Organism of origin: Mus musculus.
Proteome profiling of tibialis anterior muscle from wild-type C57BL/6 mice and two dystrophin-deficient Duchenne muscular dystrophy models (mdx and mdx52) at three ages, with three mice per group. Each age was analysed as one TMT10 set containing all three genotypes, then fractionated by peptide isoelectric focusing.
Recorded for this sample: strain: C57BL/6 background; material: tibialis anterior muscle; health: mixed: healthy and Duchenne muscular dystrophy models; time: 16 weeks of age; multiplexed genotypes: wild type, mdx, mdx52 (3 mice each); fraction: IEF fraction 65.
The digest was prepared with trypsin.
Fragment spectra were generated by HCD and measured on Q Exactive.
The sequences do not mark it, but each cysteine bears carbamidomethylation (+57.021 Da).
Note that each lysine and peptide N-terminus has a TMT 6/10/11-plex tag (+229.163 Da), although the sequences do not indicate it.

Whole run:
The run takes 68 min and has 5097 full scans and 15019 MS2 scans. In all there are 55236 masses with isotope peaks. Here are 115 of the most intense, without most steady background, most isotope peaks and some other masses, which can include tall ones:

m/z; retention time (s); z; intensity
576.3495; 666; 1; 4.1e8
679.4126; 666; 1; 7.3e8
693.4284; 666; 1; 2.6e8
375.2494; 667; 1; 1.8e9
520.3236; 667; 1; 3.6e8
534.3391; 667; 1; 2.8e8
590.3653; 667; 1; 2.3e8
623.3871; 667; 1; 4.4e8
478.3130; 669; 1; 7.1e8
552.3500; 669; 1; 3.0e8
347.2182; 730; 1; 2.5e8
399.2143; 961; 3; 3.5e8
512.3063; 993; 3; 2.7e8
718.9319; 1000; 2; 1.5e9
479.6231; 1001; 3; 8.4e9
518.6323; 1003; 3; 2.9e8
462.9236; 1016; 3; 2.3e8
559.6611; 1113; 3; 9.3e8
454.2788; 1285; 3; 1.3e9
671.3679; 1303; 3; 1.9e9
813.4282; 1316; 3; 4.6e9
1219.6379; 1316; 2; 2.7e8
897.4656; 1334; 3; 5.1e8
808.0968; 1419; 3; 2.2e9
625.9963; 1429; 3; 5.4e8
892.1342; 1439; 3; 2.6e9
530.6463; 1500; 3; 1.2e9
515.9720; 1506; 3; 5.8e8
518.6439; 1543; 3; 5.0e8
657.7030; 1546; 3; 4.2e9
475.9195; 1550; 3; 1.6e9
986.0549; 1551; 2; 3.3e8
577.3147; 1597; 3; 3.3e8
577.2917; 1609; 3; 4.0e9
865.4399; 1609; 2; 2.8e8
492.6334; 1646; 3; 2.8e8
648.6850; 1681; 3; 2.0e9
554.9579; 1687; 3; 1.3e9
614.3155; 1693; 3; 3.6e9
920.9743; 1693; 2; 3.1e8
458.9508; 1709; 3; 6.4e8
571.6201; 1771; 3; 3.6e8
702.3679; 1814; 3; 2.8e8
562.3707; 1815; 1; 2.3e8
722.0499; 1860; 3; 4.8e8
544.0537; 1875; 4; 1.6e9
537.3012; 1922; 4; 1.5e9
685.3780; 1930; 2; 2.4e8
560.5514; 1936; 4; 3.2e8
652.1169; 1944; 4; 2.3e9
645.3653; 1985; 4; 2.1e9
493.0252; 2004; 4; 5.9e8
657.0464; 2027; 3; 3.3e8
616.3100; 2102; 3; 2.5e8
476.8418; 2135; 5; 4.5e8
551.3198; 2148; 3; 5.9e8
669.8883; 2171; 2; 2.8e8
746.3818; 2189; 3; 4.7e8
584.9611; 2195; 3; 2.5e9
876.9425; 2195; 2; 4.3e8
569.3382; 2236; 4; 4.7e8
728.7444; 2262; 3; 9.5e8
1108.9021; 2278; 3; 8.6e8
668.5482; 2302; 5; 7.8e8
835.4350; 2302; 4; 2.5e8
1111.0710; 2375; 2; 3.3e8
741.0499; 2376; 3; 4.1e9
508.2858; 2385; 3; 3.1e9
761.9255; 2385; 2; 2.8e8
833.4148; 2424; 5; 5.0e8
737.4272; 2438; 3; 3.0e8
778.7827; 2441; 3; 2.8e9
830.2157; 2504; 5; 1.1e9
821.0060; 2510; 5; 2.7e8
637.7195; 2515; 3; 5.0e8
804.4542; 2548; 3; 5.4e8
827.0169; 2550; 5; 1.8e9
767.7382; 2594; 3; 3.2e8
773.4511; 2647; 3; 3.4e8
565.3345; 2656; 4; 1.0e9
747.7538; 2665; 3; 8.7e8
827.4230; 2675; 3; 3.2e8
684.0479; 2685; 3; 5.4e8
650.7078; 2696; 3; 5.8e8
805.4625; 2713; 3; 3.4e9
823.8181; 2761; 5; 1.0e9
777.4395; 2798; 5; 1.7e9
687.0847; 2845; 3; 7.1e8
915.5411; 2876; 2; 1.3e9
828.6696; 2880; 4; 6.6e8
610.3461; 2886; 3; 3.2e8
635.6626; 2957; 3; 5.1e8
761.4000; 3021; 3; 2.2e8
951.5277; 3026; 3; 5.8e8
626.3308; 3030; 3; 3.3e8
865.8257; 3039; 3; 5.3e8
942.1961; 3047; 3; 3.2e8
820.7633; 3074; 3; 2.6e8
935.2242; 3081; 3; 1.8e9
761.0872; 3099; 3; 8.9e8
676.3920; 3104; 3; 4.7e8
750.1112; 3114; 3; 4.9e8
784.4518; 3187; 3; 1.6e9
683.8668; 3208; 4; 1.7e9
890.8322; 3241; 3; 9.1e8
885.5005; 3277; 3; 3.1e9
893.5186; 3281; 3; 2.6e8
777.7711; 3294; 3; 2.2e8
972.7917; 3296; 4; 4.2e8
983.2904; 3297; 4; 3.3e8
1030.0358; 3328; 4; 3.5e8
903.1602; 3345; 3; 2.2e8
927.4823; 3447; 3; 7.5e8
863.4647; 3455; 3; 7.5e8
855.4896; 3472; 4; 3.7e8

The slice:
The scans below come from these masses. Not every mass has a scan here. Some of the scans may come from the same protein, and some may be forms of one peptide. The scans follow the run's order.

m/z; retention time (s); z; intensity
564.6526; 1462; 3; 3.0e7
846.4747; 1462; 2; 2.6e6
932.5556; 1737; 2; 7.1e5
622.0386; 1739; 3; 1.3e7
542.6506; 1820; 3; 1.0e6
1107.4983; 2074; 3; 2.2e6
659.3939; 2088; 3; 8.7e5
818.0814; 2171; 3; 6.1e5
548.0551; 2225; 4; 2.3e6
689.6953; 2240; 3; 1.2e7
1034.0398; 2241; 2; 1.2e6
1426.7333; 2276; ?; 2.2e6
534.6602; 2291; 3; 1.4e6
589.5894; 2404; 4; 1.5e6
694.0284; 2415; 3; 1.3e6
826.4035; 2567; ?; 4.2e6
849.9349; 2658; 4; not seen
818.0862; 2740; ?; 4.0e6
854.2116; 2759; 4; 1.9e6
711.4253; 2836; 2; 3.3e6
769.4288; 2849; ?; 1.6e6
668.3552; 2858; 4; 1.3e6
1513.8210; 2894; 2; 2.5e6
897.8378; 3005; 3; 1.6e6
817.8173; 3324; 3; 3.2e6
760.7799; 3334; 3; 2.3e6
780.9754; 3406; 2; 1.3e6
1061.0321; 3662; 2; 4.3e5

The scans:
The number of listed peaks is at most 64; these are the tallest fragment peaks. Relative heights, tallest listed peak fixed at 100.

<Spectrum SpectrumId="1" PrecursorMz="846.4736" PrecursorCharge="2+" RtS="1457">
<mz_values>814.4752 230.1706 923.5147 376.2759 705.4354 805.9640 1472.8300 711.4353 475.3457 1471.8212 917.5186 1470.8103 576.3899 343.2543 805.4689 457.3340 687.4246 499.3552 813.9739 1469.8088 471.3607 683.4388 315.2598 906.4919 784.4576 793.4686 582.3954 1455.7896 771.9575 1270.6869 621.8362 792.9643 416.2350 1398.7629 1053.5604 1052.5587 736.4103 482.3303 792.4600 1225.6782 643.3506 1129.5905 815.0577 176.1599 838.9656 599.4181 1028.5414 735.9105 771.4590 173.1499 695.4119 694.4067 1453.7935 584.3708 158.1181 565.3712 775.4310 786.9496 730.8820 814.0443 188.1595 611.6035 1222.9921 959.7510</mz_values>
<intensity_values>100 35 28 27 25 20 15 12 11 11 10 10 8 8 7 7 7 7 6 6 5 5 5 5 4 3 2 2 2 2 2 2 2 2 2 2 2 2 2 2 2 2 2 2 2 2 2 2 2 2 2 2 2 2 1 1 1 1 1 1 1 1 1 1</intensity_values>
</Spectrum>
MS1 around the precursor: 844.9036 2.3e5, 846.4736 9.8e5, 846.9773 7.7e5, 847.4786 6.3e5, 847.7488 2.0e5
Shortlist:
* IRM(ox)EPDETVK (99%)
Fragment ions: 230.17 (tag ion), 315.26 (a1), 343.25 (b1), 376.28 (y1), 457.33 (y2-H2O), 471.36 (a2), 475.35 (y2), 482.33 (b2-NH3), 499.36 (b2), 576.39 (y3), 582.40 (b3-CH4SO), 687.42 (y4-H2O), 705.44 (y4), 711.44 (b4-CH4SO), 775.43 (b4), 814.48 (precursor-CH4SO^2), 917.52 (y6), 923.51 (b6-CH4SO), 1028.54 (y7-H2O), 1052.56 (b7-CH4SO), 1053.56 (b7-CH4SO isotope), 1129.59 (y8-CH4SO)

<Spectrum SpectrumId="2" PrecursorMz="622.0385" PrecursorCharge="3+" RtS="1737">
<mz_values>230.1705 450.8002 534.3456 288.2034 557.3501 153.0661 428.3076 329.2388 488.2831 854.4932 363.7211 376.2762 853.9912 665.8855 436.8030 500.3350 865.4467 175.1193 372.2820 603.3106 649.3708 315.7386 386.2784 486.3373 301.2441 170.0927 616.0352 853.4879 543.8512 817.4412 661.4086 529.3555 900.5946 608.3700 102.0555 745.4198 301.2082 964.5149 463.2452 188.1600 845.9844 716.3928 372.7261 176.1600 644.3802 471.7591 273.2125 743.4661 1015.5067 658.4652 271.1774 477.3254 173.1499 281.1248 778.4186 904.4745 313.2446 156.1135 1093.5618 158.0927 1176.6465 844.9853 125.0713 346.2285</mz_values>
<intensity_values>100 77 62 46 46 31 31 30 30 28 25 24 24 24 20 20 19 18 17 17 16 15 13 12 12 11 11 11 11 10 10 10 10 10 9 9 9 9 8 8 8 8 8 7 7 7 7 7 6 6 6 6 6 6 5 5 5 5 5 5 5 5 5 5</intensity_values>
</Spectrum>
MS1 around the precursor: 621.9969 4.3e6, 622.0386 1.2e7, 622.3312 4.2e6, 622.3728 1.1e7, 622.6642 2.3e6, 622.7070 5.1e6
Shortlist:
* AKIEVSEDGTK (99%)
Fragment ions: 102.06 (E immonium), 230.17 (tag ion), 273.21 (a1), 301.21 (b1), 376.28 (y1), 386.28 (b3^2), 450.80 (b4^2), 477.33 (y2), 500.34 (b5^2), 534.35 (y3), 543.85 (b6^2), 608.37 (b7^2), 616.04 (precursor-H2O^3), 649.37 (y4), 658.47 (b2), 665.89 (b8^2), 778.42 (y5), 865.45 (y6), 900.59 (b4), 964.51 (y7), 1093.56 (y8)

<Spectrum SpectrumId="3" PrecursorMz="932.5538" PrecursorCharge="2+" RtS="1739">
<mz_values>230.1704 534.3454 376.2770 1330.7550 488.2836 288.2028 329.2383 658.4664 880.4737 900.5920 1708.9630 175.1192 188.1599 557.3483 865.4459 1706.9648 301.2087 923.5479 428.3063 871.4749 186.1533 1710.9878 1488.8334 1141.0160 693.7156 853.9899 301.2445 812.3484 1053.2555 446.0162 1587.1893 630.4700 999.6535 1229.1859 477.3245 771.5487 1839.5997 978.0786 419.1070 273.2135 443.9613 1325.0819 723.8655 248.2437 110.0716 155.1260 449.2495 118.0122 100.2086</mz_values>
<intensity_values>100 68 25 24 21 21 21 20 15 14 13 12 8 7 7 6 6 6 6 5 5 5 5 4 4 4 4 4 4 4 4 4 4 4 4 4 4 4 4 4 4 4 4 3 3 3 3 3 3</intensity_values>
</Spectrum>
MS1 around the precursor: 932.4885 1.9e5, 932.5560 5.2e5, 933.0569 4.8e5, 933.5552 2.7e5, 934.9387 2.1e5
The same neutral mass as scan 2, at another charge and at about the same time. Recurring here: scan 2's b1, b2, b4, y1, y2, y3 and y6.
Shortlist:
* AKIEVSEDGTK (99%)
Fragment ions: 230.17 (tag ion), 273.21 (a1), 301.21 (b1), 376.28 (y1), 477.32 (y2), 534.35 (y3), 630.47 (a2), 658.47 (b2), 771.55 (b3), 865.45 (y6), 900.59 (b4), 923.55 (precursor-H2O^2), 999.65 (b5), 1330.76 (b8), 1488.83 (b10)

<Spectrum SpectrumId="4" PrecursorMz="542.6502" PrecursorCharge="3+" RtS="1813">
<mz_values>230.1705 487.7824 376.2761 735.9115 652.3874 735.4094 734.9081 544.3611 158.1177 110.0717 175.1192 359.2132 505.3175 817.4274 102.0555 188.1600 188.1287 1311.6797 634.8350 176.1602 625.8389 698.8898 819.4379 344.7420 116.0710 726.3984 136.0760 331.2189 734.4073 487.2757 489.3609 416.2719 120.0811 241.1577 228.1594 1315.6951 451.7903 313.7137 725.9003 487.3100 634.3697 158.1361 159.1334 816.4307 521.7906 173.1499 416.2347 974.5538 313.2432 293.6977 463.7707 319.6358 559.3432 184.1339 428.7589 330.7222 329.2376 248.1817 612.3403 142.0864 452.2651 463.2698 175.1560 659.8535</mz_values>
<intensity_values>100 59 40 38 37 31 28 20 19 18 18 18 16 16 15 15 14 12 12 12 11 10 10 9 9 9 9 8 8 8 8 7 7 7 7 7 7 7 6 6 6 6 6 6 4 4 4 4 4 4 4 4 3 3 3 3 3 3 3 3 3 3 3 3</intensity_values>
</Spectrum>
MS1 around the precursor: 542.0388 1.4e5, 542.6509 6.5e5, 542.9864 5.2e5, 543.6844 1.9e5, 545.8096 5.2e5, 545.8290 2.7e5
Shortlist:
* EKE(me)DFEK (75%)
* EKED(me)FEK (15%)
Fragment ions (first sequence): 102.06 (E immonium), 120.08 (F immonium), 230.17 (tag ion), 331.22 (a1), 359.21 (b1), 376.28 (y1), 487.31 (y2-H2O), 487.78 (b4^2), 505.32 (y2), 625.84 (b6^2), 634.37 (y6^2), 652.39 (y3), 974.55 (b4)

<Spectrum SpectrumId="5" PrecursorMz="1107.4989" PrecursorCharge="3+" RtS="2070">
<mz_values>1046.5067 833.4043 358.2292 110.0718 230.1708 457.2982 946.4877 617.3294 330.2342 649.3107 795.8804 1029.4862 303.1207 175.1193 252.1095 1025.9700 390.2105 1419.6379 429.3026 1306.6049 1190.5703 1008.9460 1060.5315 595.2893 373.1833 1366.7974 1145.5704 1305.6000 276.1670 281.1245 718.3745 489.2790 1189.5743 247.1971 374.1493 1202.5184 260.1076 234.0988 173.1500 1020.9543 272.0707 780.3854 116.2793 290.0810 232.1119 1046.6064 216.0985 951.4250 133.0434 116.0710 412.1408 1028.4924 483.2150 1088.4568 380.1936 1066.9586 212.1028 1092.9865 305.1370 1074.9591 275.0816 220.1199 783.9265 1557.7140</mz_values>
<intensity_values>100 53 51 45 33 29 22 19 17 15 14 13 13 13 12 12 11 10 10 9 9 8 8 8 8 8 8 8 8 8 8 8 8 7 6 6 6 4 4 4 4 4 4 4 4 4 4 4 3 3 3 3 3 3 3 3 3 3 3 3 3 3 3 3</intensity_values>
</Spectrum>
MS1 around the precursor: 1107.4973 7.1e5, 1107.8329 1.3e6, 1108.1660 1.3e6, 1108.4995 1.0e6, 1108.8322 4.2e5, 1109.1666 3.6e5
Shortlist:
* QVCTDINECETGQHNCVPNSVCVNTR (99%)
Fragment ions: 110.07 (H immonium), 133.04 (C(cam) immonium), 175.12 (y1), 212.10 (int PN), 216.10 (int NT), 230.17 (tag ion), 232.11 (int VC-CO), 252.11 (int HN), 260.11 (int VC), 272.07 (int EC-H2O), 275.08 (int NC), 276.17 (y2), 290.08 (int EC), 330.23 (a1), 358.23 (b1), 373.18 (y3-NH3), 374.15 (int NCV), 390.21 (y3), 412.14 (int HNC), 429.30 (a2), 457.30 (b2), 489.28 (y4), 617.33 (b3), 649.31 (y5), 718.37 (b4), 833.40 (b5), 946.49 (b6), 951.43 (b14^2), 1028.49 (y9-H2O), 1029.49 (y9-NH3), 1046.51 (y9), 1060.53 (b7), 1088.46 (b16^2), 1145.57 (y10), 1189.57 (b8), 1190.57 (b8 isotope), 1305.60 (y11), 1306.60 (y11 isotope), 1419.64 (y12)

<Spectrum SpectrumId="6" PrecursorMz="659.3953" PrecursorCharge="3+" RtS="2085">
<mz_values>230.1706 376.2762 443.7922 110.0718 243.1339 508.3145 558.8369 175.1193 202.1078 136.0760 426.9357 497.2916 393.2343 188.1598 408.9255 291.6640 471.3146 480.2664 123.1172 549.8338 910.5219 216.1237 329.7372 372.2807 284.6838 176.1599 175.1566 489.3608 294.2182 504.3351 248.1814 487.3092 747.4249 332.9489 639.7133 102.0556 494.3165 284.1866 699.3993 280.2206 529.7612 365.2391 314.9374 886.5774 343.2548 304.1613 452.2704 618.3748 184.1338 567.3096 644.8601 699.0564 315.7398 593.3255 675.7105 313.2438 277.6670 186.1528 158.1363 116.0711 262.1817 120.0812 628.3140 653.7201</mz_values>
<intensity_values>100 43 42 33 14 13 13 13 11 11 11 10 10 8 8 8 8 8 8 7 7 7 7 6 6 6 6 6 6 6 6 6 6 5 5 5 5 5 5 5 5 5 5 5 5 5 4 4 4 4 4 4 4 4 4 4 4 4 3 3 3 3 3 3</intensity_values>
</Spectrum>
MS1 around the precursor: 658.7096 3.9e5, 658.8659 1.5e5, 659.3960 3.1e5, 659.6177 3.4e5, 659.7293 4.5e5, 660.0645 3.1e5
Shortlist:
* KALDETLENQK (99%)
Fragment ions: 102.06 (E immonium), 230.17 (tag ion), 294.22 (b1^2), 329.74 (b2^2), 376.28 (y1), 443.79 (b4^2), 487.31 (y2-NH3), 504.34 (y2), 508.31 (b5^2), 549.83 (b6-H2O^2), 558.84 (b6^2), 618.37 (y3), 653.72 (precursor-NH3^3), 747.42 (y4), 886.58 (b4)

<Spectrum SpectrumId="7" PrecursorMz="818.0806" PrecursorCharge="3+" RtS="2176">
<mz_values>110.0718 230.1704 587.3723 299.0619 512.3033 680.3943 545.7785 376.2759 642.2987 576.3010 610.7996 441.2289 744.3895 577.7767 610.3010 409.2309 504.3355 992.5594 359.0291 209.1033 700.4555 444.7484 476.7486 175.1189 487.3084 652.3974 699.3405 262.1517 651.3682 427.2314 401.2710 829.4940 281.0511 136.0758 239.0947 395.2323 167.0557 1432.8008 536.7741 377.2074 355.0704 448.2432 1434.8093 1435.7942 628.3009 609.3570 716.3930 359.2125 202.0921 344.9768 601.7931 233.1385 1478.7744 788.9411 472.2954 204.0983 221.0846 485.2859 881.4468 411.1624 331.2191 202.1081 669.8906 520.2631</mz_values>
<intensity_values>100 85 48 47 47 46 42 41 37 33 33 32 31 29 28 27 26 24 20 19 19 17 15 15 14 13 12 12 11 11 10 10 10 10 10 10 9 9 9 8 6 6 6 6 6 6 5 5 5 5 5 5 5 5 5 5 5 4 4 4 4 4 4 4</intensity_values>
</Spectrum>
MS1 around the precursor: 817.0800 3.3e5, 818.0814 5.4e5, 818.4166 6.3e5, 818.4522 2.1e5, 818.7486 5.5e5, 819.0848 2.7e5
Shortlist:
* M(ox)AQPAHASDEIYEIM(ox)QK (99%)
Fragment ions: 110.07 (H immonium), 136.08 (Y immonium), 230.17 (tag ion), 376.28 (y1), 377.21 (b1), 411.16 (int HASD), 441.23 (b6^2), 448.24 (b2), 476.75 (b7^2), 487.31 (y2-NH3), 504.34 (y2), 512.30 (b3-CH4SO), 520.26 (b8^2), 576.30 (b3), 577.78 (b9^2), 587.37 (y3-CH4SO), 609.36 (b4-CH4SO), 642.30 (b10^2), 651.37 (y3), 680.39 (b5-CH4SO), 700.46 (y4-CH4SO), 716.39 (a5), 744.39 (b5), 829.49 (y5-CH4SO), 881.45 (b6), 992.56 (y6-CH4SO)

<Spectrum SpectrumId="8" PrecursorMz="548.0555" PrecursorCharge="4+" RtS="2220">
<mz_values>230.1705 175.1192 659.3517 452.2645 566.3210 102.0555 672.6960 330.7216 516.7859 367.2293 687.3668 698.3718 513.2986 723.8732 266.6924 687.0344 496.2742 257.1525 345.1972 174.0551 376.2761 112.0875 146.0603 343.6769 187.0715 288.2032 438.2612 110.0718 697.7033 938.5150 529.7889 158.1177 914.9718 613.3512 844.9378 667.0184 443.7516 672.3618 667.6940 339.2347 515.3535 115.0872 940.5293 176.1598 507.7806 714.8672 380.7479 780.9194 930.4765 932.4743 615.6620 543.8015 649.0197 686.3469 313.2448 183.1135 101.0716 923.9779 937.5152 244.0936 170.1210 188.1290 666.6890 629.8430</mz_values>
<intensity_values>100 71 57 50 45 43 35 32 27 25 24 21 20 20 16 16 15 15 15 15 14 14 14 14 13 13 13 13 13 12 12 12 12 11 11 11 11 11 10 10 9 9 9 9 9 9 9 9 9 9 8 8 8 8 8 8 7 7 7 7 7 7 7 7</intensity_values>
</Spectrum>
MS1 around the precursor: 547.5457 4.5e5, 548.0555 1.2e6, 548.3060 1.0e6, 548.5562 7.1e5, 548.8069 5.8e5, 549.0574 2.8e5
Shortlist:
* IMVSRSEVDM(ox)LKIR + a potassium ion in place of a proton (+37.956 Da) (site open) (90%)
Fragment ions: 102.06 (E immonium), 112.09 (R-NH3 immonium), 175.12 (y1), 230.17 (tag ion), 288.20 (y2), 443.75 (b6-NH3^2), 452.26 (b6^2), 507.78 (b7-H2O^2), 516.79 (b7^2), 529.79 (y6^2), 543.80 (precursor-NH3^4), 566.32 (b8^2), 672.36 (b13^3), 687.37 (y9^2), 914.97 (y13-H2O^2), 923.98 (y13^2)

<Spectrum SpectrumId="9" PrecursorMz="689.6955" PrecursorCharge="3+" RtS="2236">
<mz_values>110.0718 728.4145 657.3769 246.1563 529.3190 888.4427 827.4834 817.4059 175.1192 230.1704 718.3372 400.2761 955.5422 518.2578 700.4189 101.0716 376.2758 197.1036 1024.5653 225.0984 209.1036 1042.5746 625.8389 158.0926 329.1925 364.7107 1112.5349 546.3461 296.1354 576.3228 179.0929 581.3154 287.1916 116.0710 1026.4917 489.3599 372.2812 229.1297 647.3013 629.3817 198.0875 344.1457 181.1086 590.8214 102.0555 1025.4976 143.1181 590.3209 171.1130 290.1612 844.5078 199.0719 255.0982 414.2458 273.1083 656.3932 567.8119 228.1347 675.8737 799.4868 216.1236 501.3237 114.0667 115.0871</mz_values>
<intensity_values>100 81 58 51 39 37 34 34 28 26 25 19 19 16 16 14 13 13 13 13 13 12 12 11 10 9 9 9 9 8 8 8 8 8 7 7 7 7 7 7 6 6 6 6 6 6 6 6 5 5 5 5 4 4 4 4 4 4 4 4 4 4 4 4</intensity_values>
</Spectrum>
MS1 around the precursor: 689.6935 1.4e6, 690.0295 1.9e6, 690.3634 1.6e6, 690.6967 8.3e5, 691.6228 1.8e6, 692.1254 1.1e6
Shortlist:
* GIEQAVQSHAVAEE(me)EAR (45%)
* GIEQAVQSHAVAEEE(me)AR (45%)
Fragment ions (first sequence): 101.07 (Q immonium), 102.06 (E immonium), 110.07 (H immonium), 143.12 (int AV-CO), 158.09 (y1-NH3), 171.11 (int AV), 175.12 (y1), 181.11 (int HA-CO), 197.10 (int SH-CO), 209.10 (int HA), 225.10 (int SH), 228.13 (int VQ), 229.13 (y2-NH3), 230.17 (tag ion), 246.16 (y2), 255.10 (int EE(me)-H2O), 273.11 (int EE(me)), 287.19 (b1), 296.14 (int SHA), 344.15 (int AEE(me)), 372.28 (a2), 400.28 (b2), 501.32 (a3), 518.26 (y4), 529.32 (b3), 581.32 (b9-H2O^2), 590.32 (b9^2), 590.82 (b9^2 isotope), 625.84 (b10^2), 629.38 (a4), 647.30 (y5), 657.38 (b4), 700.42 (a5), 718.34 (y6), 728.41 (b5), 799.49 (a6), 817.41 (y7), 827.48 (b6), 888.44 (y8), 955.54 (b7), 1024.57 (b8-H2O), 1025.50 (y9), 1042.57 (b8), 1112.53 (y10)

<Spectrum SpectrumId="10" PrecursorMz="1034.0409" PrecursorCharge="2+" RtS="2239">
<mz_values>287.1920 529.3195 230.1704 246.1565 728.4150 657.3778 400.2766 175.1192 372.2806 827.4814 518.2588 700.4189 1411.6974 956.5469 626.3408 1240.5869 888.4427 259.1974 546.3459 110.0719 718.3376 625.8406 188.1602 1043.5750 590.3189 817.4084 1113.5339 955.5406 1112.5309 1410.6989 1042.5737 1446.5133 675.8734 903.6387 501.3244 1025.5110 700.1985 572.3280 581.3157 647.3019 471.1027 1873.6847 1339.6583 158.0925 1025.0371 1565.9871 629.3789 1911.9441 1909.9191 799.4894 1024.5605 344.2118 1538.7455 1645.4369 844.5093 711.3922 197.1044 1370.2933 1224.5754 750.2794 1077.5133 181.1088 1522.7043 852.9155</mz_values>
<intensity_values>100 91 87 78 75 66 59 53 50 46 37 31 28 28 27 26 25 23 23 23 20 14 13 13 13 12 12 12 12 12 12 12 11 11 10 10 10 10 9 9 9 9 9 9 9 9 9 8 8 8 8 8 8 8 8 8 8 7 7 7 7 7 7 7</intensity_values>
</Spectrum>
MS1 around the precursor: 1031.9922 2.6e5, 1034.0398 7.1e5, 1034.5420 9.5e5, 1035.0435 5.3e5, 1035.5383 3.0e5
Shortlist:
* GIEQAVQSHAVAEE(me)EAR (45%)
* GIEQAVQSHAVAEEE(me)AR (45%)
Fragment ions (first sequence): 110.07 (H immonium), 158.09 (y1-NH3), 175.12 (y1), 230.17 (tag ion), 246.16 (y2), 259.20 (a1), 287.19 (b1), 372.28 (a2), 400.28 (b2), 501.32 (a3), 518.26 (y4), 529.32 (b3), 581.32 (b9-H2O^2), 590.32 (b9^2), 625.84 (b10^2), 629.38 (a4), 647.30 (y5), 657.38 (b4), 700.42 (a5), 711.39 (b5-NH3), 718.34 (y6), 728.42 (b5), 799.49 (a6), 817.41 (y7), 827.48 (b6), 888.44 (y8), 955.54 (b7), 1024.56 (b8-H2O), 1025.04 (precursor-H2O^2), 1025.51 (y9), 1042.57 (b8), 1043.58 (b8 isotope), 1112.53 (y10), 1113.53 (y10 isotope), 1240.59 (y11), 1339.66 (y12), 1410.70 (y13), 1538.75 (y14)

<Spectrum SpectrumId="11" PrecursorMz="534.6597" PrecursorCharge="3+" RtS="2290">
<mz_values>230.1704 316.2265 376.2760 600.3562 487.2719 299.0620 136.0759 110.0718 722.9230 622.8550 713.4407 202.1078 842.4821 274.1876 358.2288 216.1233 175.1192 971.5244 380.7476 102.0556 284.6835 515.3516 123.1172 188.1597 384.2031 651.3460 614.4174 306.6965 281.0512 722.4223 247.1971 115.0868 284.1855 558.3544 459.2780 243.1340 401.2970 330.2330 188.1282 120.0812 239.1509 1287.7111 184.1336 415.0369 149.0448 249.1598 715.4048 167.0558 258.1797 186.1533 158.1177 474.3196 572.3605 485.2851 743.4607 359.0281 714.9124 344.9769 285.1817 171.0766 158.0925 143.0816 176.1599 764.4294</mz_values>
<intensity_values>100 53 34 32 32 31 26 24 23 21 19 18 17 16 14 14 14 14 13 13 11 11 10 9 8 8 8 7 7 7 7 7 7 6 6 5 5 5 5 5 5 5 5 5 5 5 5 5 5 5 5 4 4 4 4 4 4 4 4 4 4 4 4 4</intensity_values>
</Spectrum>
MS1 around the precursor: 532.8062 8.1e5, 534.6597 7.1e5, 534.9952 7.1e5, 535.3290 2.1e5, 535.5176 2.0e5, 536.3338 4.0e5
Shortlist:
* QELLEEVRK (99%)
Fragment ions: 102.06 (E immonium), 230.17 (tag ion), 258.18 (y2-NH3^2), 316.23 (y3^2), 330.23 (a1), 358.23 (b1), 376.28 (y1), 380.75 (y4^2), 459.28 (a2), 487.27 (b2), 515.35 (y2-NH3), 558.35 (y7^2), 572.36 (a3), 600.36 (b3), 614.42 (y3-NH3), 713.44 (b4), 743.46 (y4-NH3), 842.48 (b5), 971.52 (b6)

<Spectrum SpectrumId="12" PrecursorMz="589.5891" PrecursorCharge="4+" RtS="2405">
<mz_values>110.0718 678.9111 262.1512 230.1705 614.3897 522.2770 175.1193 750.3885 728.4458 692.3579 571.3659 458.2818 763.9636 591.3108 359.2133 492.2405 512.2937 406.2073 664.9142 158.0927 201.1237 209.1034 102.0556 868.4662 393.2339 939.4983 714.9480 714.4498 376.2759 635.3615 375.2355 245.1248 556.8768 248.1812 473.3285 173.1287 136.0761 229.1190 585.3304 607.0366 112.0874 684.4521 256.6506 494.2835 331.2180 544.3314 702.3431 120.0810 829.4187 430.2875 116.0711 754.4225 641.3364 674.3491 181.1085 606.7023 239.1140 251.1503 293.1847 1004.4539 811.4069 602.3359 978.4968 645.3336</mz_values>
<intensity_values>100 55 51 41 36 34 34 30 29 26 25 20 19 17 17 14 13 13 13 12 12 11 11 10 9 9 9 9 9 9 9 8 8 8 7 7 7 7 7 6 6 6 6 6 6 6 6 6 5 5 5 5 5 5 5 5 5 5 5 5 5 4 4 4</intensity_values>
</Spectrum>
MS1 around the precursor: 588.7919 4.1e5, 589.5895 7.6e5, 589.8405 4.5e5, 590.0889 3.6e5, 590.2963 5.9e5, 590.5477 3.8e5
Shortlist:
* EVIIAKDEVAHTVTESR (99%)
Fragment ions: 102.06 (E immonium), 110.07 (H immonium), 112.09 (R-NH3 immonium), 158.09 (y1-NH3), 173.13 (int TV-CO), 175.12 (y1), 181.11 (int AH-CO), 201.12 (int TV), 209.10 (int AH), 229.12 (int EV), 230.17 (tag ion), 239.11 (int HT), 245.12 (y2-NH3), 262.15 (y2), 331.22 (a1), 359.21 (b1), 406.21 (y7-H2O^2), 430.29 (a2), 458.28 (b2), 492.24 (y4), 544.33 (int AKD), 556.88 (b6^2), 571.37 (b3), 585.33 (precursor-NH3^4), 591.31 (y5), 602.34 (int KDE), 614.39 (b7^2), 674.35 (y6-H2O), 678.91 (b8^2), 684.45 (b4), 692.36 (y6), 728.45 (b9^2), 763.96 (b10^2), 811.41 (y7-H2O), 829.42 (y7)

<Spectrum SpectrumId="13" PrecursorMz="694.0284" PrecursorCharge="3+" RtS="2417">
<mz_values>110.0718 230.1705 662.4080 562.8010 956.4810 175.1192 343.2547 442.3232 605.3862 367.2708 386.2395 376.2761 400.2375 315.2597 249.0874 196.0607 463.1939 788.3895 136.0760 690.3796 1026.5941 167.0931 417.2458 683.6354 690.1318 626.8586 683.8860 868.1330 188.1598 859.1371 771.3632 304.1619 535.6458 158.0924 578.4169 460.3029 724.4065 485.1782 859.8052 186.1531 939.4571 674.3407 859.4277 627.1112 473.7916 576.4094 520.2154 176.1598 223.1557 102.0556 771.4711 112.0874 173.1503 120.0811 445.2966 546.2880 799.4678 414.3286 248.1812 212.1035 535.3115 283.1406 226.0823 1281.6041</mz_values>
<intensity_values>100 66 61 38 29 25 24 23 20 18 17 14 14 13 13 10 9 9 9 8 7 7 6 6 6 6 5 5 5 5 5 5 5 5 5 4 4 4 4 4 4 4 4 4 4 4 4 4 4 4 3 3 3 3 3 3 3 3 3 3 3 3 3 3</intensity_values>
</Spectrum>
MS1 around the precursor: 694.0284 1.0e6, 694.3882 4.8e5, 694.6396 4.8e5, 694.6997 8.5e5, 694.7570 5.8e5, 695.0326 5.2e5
Shortlist:
* IVYGHLD(-h2o)DPANQEIER (50%)
* IVYGHLDD(-h2o)PANQEIER (40%)
Fragment ions (first sequence): 102.06 (E immonium), 110.07 (H immonium), 112.09 (R-NH3 immonium), 136.08 (Y immonium), 158.09 (y1-NH3), 175.12 (y1), 230.17 (tag ion), 283.14 (int PAN), 304.16 (y2), 315.26 (a1), 343.25 (b1), 400.24 (b5^2), 414.33 (a2), 417.25 (y3), 442.32 (b2), 463.19 (int HLD(-h2o)D), 546.29 (y4), 562.80 (b8^2), 605.39 (b3), 662.41 (b4), 674.34 (y5), 771.36 (y6-NH3), 771.47 (a5), 788.39 (y6), 799.47 (b5), 859.43 (y7), 939.46 (y8-NH3), 956.48 (y8), 1281.60 (y11)

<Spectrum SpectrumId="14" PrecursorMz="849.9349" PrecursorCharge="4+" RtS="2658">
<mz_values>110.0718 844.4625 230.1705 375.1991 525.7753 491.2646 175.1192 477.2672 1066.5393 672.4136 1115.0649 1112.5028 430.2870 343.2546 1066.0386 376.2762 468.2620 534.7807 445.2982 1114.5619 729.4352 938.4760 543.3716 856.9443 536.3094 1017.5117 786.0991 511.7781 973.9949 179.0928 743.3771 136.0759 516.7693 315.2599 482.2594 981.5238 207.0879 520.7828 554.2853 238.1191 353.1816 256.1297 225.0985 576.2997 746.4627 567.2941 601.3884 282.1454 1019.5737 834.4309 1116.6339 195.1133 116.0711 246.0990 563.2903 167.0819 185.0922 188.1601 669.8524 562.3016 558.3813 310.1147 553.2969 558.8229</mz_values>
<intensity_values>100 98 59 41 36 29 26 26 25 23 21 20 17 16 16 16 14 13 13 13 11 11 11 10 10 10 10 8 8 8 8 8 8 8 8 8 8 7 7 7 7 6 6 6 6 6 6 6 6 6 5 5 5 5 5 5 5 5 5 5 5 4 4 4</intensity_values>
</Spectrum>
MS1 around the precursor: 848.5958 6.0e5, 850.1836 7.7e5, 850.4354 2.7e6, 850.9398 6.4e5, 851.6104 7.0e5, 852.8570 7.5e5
Shortlist:
* LSLEGDHSTPPSAYGSVKPYTNFDAER (99%)
Fragment ions: 110.07 (H immonium), 136.08 (Y immonium), 167.08 (int PS-H2O), 175.12 (y1), 185.09 (int PS), 195.11 (int PP), 207.09 (int HS-H2O), 225.10 (int HS), 230.17 (tag ion), 238.12 (int PSA-H2O), 256.13 (int PSA), 282.15 (int PPS), 310.11 (int GDH), 315.26 (a1), 343.25 (b1), 353.18 (int PPSA), 375.20 (y3), 430.29 (b2), 482.26 (b7-H2O^2), 491.26 (b7^2), 525.78 (b8-H2O^2), 534.78 (b8^2), 543.37 (b3), 576.30 (b9-H2O^2), 601.39 (int GSVK), 672.41 (b4), 729.44 (b5), 743.38 (y18^3), 844.46 (b6), 856.94 (y13^2), 938.48 (y14^2), 973.99 (y15^2), 981.52 (b7), 1017.51 (y16^2), 1066.04 (y17^2), 1066.54 (y17^2 isotope), 1112.50 (y9), 1114.56 (y18^2), 1115.06 (y18^2 isotope)

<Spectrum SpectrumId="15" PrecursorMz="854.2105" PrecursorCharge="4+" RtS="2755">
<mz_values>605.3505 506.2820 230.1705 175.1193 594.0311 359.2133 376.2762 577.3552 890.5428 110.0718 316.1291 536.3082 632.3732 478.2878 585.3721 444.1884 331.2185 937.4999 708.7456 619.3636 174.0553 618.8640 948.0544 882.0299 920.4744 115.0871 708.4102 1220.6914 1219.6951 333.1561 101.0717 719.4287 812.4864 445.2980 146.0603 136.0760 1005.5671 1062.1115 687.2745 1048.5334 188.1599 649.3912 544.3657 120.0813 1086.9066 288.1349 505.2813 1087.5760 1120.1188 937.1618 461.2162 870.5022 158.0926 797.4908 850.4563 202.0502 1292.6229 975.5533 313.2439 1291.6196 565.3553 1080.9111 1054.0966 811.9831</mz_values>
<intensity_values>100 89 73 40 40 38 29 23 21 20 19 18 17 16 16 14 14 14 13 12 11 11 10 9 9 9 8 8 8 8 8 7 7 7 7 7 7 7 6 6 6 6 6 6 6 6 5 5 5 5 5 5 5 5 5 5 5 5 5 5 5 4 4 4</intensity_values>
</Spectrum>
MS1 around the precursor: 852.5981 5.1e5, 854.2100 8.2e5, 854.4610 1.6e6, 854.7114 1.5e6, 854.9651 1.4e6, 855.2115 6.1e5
Shortlist:
* EFVPW(diox)QQDLDDSVKPAQQARPTVIR (85%)
Fragment ions: 101.07 (Q immonium), 120.08 (F immonium), 158.09 (y1-NH3), 175.12 (y1), 230.17 (tag ion), 288.13 (int PW(diox)-CO), 316.13 (int PW(diox)), 331.22 (a1), 359.21 (b1), 444.19 (int PW(diox)Q), 478.29 (a2), 506.28 (b2), 544.37 (int SVK), 577.36 (a3), 585.37 (y5), 594.03 (y14^3), 605.35 (b3), 618.86 (y11^2), 619.36 (y11^2 isotope), 632.37 (y15^3), 687.27 (int PW(diox)QQD), 708.41 (y17^3), 708.75 (y17^3 isotope), 797.49 (y12^2), 882.03 (y14-NH3^2), 890.54 (y14^2), 920.47 (b5), 937.16 (y22^3), 937.50 (y22^3 isotope), 948.05 (y15^2), 1005.57 (y16^2), 1048.53 (b6), 1062.11 (y17^2), 1219.70 (y11-NH3), 1220.69 (y11-NH3 isotope), 1291.62 (b8), 1292.62 (b8 isotope)

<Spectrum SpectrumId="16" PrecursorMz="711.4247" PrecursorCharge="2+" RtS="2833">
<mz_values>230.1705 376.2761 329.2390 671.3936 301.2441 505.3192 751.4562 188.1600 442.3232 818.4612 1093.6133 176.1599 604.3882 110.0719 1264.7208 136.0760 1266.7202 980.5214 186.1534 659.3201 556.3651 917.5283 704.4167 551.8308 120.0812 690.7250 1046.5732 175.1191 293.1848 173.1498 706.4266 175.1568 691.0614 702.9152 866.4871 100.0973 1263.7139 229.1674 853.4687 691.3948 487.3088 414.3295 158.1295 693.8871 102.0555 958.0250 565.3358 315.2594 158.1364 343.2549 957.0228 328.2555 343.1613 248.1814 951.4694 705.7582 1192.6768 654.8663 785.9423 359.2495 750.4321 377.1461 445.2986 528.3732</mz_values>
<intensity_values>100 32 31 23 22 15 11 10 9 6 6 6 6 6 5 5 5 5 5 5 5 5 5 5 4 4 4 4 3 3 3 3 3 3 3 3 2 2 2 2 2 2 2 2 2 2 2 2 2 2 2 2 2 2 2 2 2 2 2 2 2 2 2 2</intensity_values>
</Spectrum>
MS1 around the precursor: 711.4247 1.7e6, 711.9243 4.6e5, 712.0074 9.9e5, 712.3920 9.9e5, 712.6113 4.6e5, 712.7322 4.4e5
Shortlist:
* VINDFVEK (99%)
Fragment ions: 102.06 (E immonium), 120.08 (F immonium), 230.17 (tag ion), 301.24 (a1), 329.24 (b1), 343.16 (int IND), 359.25 (y1-NH3), 376.28 (y1), 377.15 (int NDF), 414.33 (a2), 442.32 (b2), 487.31 (y2-H2O), 505.32 (y2), 528.37 (a3), 556.37 (b3), 604.39 (y3), 671.39 (b4), 702.92 (precursor-NH3^2), 751.46 (y4), 818.46 (b5), 866.49 (y5), 917.53 (b6), 980.52 (y6), 1046.57 (b7), 1093.61 (y7)

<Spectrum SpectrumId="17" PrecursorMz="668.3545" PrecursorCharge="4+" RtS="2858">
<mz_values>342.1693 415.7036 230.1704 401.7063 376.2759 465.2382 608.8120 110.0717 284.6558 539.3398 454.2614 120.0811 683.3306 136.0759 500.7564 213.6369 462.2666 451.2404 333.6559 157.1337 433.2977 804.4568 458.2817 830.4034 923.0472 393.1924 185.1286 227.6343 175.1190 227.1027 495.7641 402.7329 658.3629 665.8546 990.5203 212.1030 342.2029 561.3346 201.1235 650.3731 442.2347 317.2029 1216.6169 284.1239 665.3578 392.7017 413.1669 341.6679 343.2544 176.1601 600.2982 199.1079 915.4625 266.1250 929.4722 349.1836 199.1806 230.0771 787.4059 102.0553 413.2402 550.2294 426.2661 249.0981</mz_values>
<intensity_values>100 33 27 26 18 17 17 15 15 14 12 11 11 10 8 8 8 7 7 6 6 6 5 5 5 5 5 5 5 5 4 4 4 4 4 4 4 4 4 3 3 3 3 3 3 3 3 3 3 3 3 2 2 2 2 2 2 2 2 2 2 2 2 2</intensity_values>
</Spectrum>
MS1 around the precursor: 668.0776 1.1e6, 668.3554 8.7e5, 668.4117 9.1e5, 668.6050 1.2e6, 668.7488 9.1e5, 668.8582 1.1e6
Shortlist:
* SHNDFVAILDLPEGEHQYK (99%)
Fragment ions: 102.06 (E immonium), 110.07 (H immonium), 120.08 (F immonium), 136.08 (Y immonium), 157.13 (int AI-CO), 185.13 (int AI), 199.11 (int PE-CO), 227.10 (int PE), 227.63 (b2^2), 230.08 (int ND), 230.17 (tag ion), 266.13 (int HQ), 284.12 (int PEG), 284.66 (b3^2), 317.20 (b1), 333.66 (b4-NH3^2), 342.17 (b4^2), 342.20 (int ILD), 376.28 (y1), 402.73 (y4^2), 413.17 (int PEGE), 413.24 (int AILD), 415.70 (b5^2), 426.27 (a2), 454.26 (b2), 465.24 (b6^2), 495.76 (y6^2), 500.76 (b7^2), 539.34 (y2), 550.23 (int PEGEH), 600.30 (y8-NH3^2), 608.81 (y8^2), 650.37 (y3-NH3), 665.36 (y9^2), 665.85 (y9^2 isotope), 683.33 (b4), 804.46 (y4), 830.40 (b5), 929.47 (b6), 990.52 (y6), 1216.62 (y8)

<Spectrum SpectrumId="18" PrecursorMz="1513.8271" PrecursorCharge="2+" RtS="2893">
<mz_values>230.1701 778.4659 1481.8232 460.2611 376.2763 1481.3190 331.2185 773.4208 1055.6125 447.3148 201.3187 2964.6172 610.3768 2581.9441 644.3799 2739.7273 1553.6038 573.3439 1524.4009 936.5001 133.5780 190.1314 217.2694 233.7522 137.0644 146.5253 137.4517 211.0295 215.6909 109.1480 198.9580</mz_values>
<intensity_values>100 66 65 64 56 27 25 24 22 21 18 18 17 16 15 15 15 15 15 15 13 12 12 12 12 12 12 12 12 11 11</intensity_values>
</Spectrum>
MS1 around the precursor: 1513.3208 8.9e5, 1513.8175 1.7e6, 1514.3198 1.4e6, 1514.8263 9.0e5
Shortlist:
* TELAEPIAIRPTSETVM(ox)YPAYAK isolated at M+1 (70%)
* TELAEP(ox)IAIRPTSETVMYPAYAK isolated at M+1 (10%)
* TELAEPIAIRP(ox)TSETVMYPAYAK isolated at M+1 (10%)
Fragment ions (first sequence): 230.17 (tag ion), 331.22 (b1), 376.28 (y1), 447.31 (y2), 460.26 (b2), 573.34 (b3), 610.38 (y3), 644.38 (b4), 773.42 (b5), 778.47 (y5), 1481.32 (precursor-CH4SO^2), 1481.82 (precursor-CH4SO^2 isotope)

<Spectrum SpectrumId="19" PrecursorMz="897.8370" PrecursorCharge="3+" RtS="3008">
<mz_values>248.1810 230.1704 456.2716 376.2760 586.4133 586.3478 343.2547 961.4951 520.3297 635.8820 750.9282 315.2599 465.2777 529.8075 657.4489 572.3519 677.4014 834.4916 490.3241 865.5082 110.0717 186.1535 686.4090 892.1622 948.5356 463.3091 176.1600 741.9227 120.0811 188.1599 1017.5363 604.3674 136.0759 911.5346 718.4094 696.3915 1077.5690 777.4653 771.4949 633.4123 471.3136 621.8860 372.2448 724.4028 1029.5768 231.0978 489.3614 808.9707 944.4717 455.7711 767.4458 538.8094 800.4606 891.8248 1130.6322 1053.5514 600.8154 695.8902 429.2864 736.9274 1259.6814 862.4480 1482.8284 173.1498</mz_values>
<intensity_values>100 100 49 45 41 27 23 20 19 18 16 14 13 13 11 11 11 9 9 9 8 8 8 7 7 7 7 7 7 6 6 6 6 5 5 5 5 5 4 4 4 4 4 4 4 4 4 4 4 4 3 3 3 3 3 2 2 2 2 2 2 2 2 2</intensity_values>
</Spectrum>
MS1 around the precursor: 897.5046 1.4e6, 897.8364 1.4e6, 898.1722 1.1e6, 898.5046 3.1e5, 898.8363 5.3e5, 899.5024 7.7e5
Shortlist:
* TRIFNSGADLSGITEENAPLK (90%)
Fragment ions: 120.08 (F immonium), 230.17 (tag ion), 376.28 (y1), 489.36 (y2), 529.81 (b8-H2O^2), 538.81 (b8^2), 586.41 (y3), 657.45 (y4), 696.39 (b11^2), 741.92 (y12-H2O^2), 750.93 (y12^2), 771.49 (y5), 891.82 (precursor-H2O^3), 892.16 (precursor-NH3^3), 948.54 (b6), 1029.58 (y7), 1053.55 (b18^2), 1130.63 (y8), 1482.83 (y12-H2O)

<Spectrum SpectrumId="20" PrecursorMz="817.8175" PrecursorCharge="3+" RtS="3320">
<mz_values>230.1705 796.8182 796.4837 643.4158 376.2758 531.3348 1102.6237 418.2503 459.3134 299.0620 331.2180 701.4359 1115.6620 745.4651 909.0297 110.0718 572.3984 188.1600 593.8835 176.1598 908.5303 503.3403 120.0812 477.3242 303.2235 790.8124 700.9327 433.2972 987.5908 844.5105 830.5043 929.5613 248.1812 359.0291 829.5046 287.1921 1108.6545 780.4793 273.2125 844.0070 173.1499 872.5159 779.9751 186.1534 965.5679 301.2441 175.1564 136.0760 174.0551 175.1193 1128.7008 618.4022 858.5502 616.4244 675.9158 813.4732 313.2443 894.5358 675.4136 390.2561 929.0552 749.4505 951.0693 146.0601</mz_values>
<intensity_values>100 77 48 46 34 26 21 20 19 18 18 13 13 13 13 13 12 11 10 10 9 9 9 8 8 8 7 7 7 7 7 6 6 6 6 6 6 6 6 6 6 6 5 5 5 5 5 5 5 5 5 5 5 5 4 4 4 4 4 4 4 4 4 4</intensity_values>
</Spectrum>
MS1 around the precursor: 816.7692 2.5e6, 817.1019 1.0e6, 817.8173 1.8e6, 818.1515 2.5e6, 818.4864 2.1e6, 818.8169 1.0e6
Shortlist:
* TSLLTLEDVKQELM(ox)K (99%)
Fragment ions: 230.17 (tag ion), 303.22 (a1), 331.22 (b1), 376.28 (y1), 390.26 (a2), 418.25 (b2), 459.31 (y2-CH4SO), 503.34 (a3), 531.33 (b3), 572.40 (y3-CH4SO), 643.42 (y7-CH4SO^2), 675.41 (y7^2), 675.92 (y7^2 isotope), 701.44 (y4-CH4SO), 745.47 (b5), 779.98 (b10^2), 780.48 (b10^2 isotope), 796.48 (precursor-CH4SO^3), 796.82 (precursor-CH4SO^3 isotope), 844.01 (b11^2), 844.51 (b11^2 isotope), 858.55 (b6), 908.53 (b12^2), 909.03 (b12^2 isotope), 987.59 (b7), 1102.62 (b8)

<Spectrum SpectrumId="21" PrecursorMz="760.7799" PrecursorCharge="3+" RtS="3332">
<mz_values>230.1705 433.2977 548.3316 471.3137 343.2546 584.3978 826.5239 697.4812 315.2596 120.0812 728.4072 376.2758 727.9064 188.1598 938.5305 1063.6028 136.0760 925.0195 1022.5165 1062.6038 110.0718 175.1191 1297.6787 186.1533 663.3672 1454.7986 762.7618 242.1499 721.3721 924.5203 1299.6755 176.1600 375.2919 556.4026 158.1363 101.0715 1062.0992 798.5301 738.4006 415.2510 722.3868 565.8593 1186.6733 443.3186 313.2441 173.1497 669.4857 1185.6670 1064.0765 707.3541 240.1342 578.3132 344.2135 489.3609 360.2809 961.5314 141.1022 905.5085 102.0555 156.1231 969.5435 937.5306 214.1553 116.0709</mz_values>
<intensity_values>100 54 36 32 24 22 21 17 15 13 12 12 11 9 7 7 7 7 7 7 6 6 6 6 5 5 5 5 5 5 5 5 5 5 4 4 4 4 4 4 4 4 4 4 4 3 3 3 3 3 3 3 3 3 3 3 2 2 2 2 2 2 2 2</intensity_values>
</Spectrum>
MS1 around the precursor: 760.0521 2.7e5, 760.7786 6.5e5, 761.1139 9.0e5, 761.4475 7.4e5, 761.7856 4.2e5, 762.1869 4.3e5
Shortlist:
* LQLLEPFDKW(kyn)DGK (85%)
Fragment ions: 101.07 (Q immonium), 102.06 (E immonium), 120.08 (F immonium), 214.16 (int QL-CO), 230.17 (tag ion), 242.15 (int QL), 315.26 (a1), 343.25 (b1), 376.28 (y1), 433.30 (y2), 443.32 (a2), 471.31 (b2), 556.40 (a3), 584.40 (b3), 663.37 (int DKW(kyn)), 669.49 (a4), 697.48 (b4), 721.37 (y4-NH3), 727.91 (y8^2), 728.41 (y8^2 isotope), 738.40 (y4), 798.53 (a5), 826.52 (b5), 905.51 (y11^2), 924.52 (b11^2), 925.02 (b11^2 isotope), 969.54 (y12^2), 1022.52 (int PFDKW(kyn)D), 1185.67 (b8), 1186.67 (b8 isotope), 1454.80 (y8)

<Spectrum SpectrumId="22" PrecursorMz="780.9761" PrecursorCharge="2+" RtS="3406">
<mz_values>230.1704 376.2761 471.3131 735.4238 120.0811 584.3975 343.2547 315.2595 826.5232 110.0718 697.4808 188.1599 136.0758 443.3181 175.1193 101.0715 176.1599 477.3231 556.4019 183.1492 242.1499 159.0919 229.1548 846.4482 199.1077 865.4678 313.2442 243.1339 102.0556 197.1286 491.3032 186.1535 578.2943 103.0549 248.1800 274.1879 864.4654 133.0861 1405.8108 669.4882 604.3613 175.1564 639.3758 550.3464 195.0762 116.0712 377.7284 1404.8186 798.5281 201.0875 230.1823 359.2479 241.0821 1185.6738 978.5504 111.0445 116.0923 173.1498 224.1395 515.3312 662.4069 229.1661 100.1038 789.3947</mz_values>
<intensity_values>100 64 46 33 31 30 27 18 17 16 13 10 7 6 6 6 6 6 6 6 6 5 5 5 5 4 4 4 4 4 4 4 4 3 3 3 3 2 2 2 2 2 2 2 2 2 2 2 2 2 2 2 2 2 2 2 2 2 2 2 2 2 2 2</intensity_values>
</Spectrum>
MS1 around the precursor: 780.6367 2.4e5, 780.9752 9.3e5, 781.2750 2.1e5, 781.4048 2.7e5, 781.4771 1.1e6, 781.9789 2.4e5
Compared with scan 21, the neutral mass is about 719.38 Da lighter. Recurring here: that scan's b1, b2, b3, b4, b5, b8 and y1. Moved by the same mass: that scan's y8 to 735.42 (y4 here).
Shortlist:
* LQLLEPFDK (99%)
Fragment ions: 101.07 (Q immonium), 102.06 (E immonium), 120.08 (F immonium), 230.17 (tag ion), 242.15 (int QL), 243.13 (int LE), 315.26 (a1), 343.25 (b1), 359.25 (y1-NH3), 376.28 (y1), 443.32 (a2), 471.31 (b2), 491.30 (y2), 556.40 (a3), 584.40 (b3), 669.49 (a4), 697.48 (b4), 735.42 (y4), 798.53 (a5), 826.52 (b5), 864.47 (y5), 1185.67 (b8)

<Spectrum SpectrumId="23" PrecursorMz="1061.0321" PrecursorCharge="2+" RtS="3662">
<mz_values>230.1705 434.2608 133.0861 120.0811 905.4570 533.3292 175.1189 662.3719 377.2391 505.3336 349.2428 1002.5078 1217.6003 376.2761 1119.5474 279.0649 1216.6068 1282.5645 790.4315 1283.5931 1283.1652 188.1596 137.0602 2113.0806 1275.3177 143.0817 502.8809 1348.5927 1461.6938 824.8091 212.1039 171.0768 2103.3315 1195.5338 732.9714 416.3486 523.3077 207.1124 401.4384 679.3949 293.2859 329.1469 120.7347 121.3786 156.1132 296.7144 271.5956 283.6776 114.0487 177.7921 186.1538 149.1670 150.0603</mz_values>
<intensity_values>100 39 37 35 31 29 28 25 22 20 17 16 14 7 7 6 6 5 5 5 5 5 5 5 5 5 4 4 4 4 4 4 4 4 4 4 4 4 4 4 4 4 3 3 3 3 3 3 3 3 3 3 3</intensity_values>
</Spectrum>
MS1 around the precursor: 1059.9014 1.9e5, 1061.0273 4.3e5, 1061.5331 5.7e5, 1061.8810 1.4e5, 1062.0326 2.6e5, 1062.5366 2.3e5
Shortlist:
* FGVEQDVDM(diox)VFASFIR (90%)
Fragment ions: 120.08 (F immonium), 175.12 (y1), 230.17 (tag ion), 279.06 (int DM(diox)), 349.24 (a1), 377.24 (b1), 434.26 (b2), 505.33 (a3), 533.33 (b3), 662.37 (b4), 790.43 (b5), 905.46 (b6), 1002.51 (y8), 1119.55 (b8), 1216.61 (y10)

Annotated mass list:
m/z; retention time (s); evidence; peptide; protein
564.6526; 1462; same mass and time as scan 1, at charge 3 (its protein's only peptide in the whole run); IRM(ox)EPDETVK; Rad23a (rests on one peptide)
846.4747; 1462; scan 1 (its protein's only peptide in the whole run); IRM(ox)EPDETVK; Rad23a (rests on one peptide)
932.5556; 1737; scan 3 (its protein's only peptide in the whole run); AKIEVSEDGTK; Serpine2 (rests on one peptide)
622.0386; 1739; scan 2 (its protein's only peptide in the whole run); AKIEVSEDGTK; Serpine2 (rests on one peptide)
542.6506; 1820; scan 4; EKE(me)DFEK (site uncertain); Eprs1
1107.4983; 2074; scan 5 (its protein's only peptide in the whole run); QVCTDINECETGQHNCVPNSVCVNTR; Comp (rests on one peptide)
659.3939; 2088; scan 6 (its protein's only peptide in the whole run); KALDETLENQK; Utrn (rests on one peptide)
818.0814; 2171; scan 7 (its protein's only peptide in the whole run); M(ox)AQPAHASDEIYEIM(ox)QK; Pdgfrb (rests on one peptide)
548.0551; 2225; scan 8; IMVSRSEVDM(ox)LKIR with a potassium ion in place of a proton (+37.956 Da) (unlocalised); Anxa2
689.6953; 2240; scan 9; GIEQAVQSHAVAEE(me)EAR (site uncertain); Immt
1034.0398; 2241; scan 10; GIEQAVQSHAVAEE(me)EAR (site uncertain); Immt
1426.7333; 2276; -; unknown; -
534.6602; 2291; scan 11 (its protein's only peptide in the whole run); QELLEEVRK; Vasp (rests on one peptide)
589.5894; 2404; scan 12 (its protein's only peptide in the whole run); EVIIAKDEVAHTVTESR; Akt2 (rests on one peptide)
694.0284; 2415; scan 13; IVYGHLD(-h2o)DPANQEIER (site uncertain); Aco2
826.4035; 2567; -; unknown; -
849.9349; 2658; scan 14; LSLEGDHSTPPSAYGSVKPYTNFDAER; Anxa2
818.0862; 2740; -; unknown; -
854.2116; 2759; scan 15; EFVPW(diox)QQDLDDSVKPAQQARPTVIR; Prkab2
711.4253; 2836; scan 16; VINDFVEK; Serpina1e (or a close relative)
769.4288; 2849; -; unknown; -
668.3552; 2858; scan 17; SHNDFVAILDLPEGEHQYK; Prkab2
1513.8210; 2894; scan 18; TELAEPIAIRPTSETVM(ox)YPAYAK isolated at M+1 (site uncertain); Eprs1
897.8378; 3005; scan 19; TRIFNSGADLSGITEENAPLK; Serpina1e
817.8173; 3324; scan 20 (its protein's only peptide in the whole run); TSLLTLEDVKQELM(ox)K; Dhx29 (rests on one peptide)
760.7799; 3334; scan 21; LQLLEPFDKW(kyn)DGK; Aco2
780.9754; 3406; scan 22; LQLLEPFDK; Aco2
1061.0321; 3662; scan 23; FGVEQDVDM(diox)VFASFIR; Pkm

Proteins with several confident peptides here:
- Scans 4 and 18: 2 peptides of Bifunctional glutamate/proline--tRNA ligase (Eprs1, Q8CGC7). These scans cover residues 244-250 and 1110-1132 of its 1512 residues.
- Scans 8 and 14: 2 peptides of Annexin A2 (Anxa2, P07356). These scans cover residues 11-37 and 291-304 of its 339 residues.
- Scans 13, 21 and 22: 3 peptides of Aconitate hydratase, mitochondrial (Aco2, Q99KI0). These scans cover residues 69-84 and 565-577 of its 780 residues.
- Scans 15 and 17: 2 peptides of 5'-AMP-activated protein kinase subunit beta-2 (Prkab2, Q6PAM0). These scans cover residues 57-81 and 107-125 of its 271 residues.
- Scans 16 and 19: 2 peptides of Alpha-1-antitrypsin 1-5 (Serpina1e, Q00898). These scans cover residues 174-181 and 327-347 of its 413 residues. 1 of the peptides could also come from a close relative.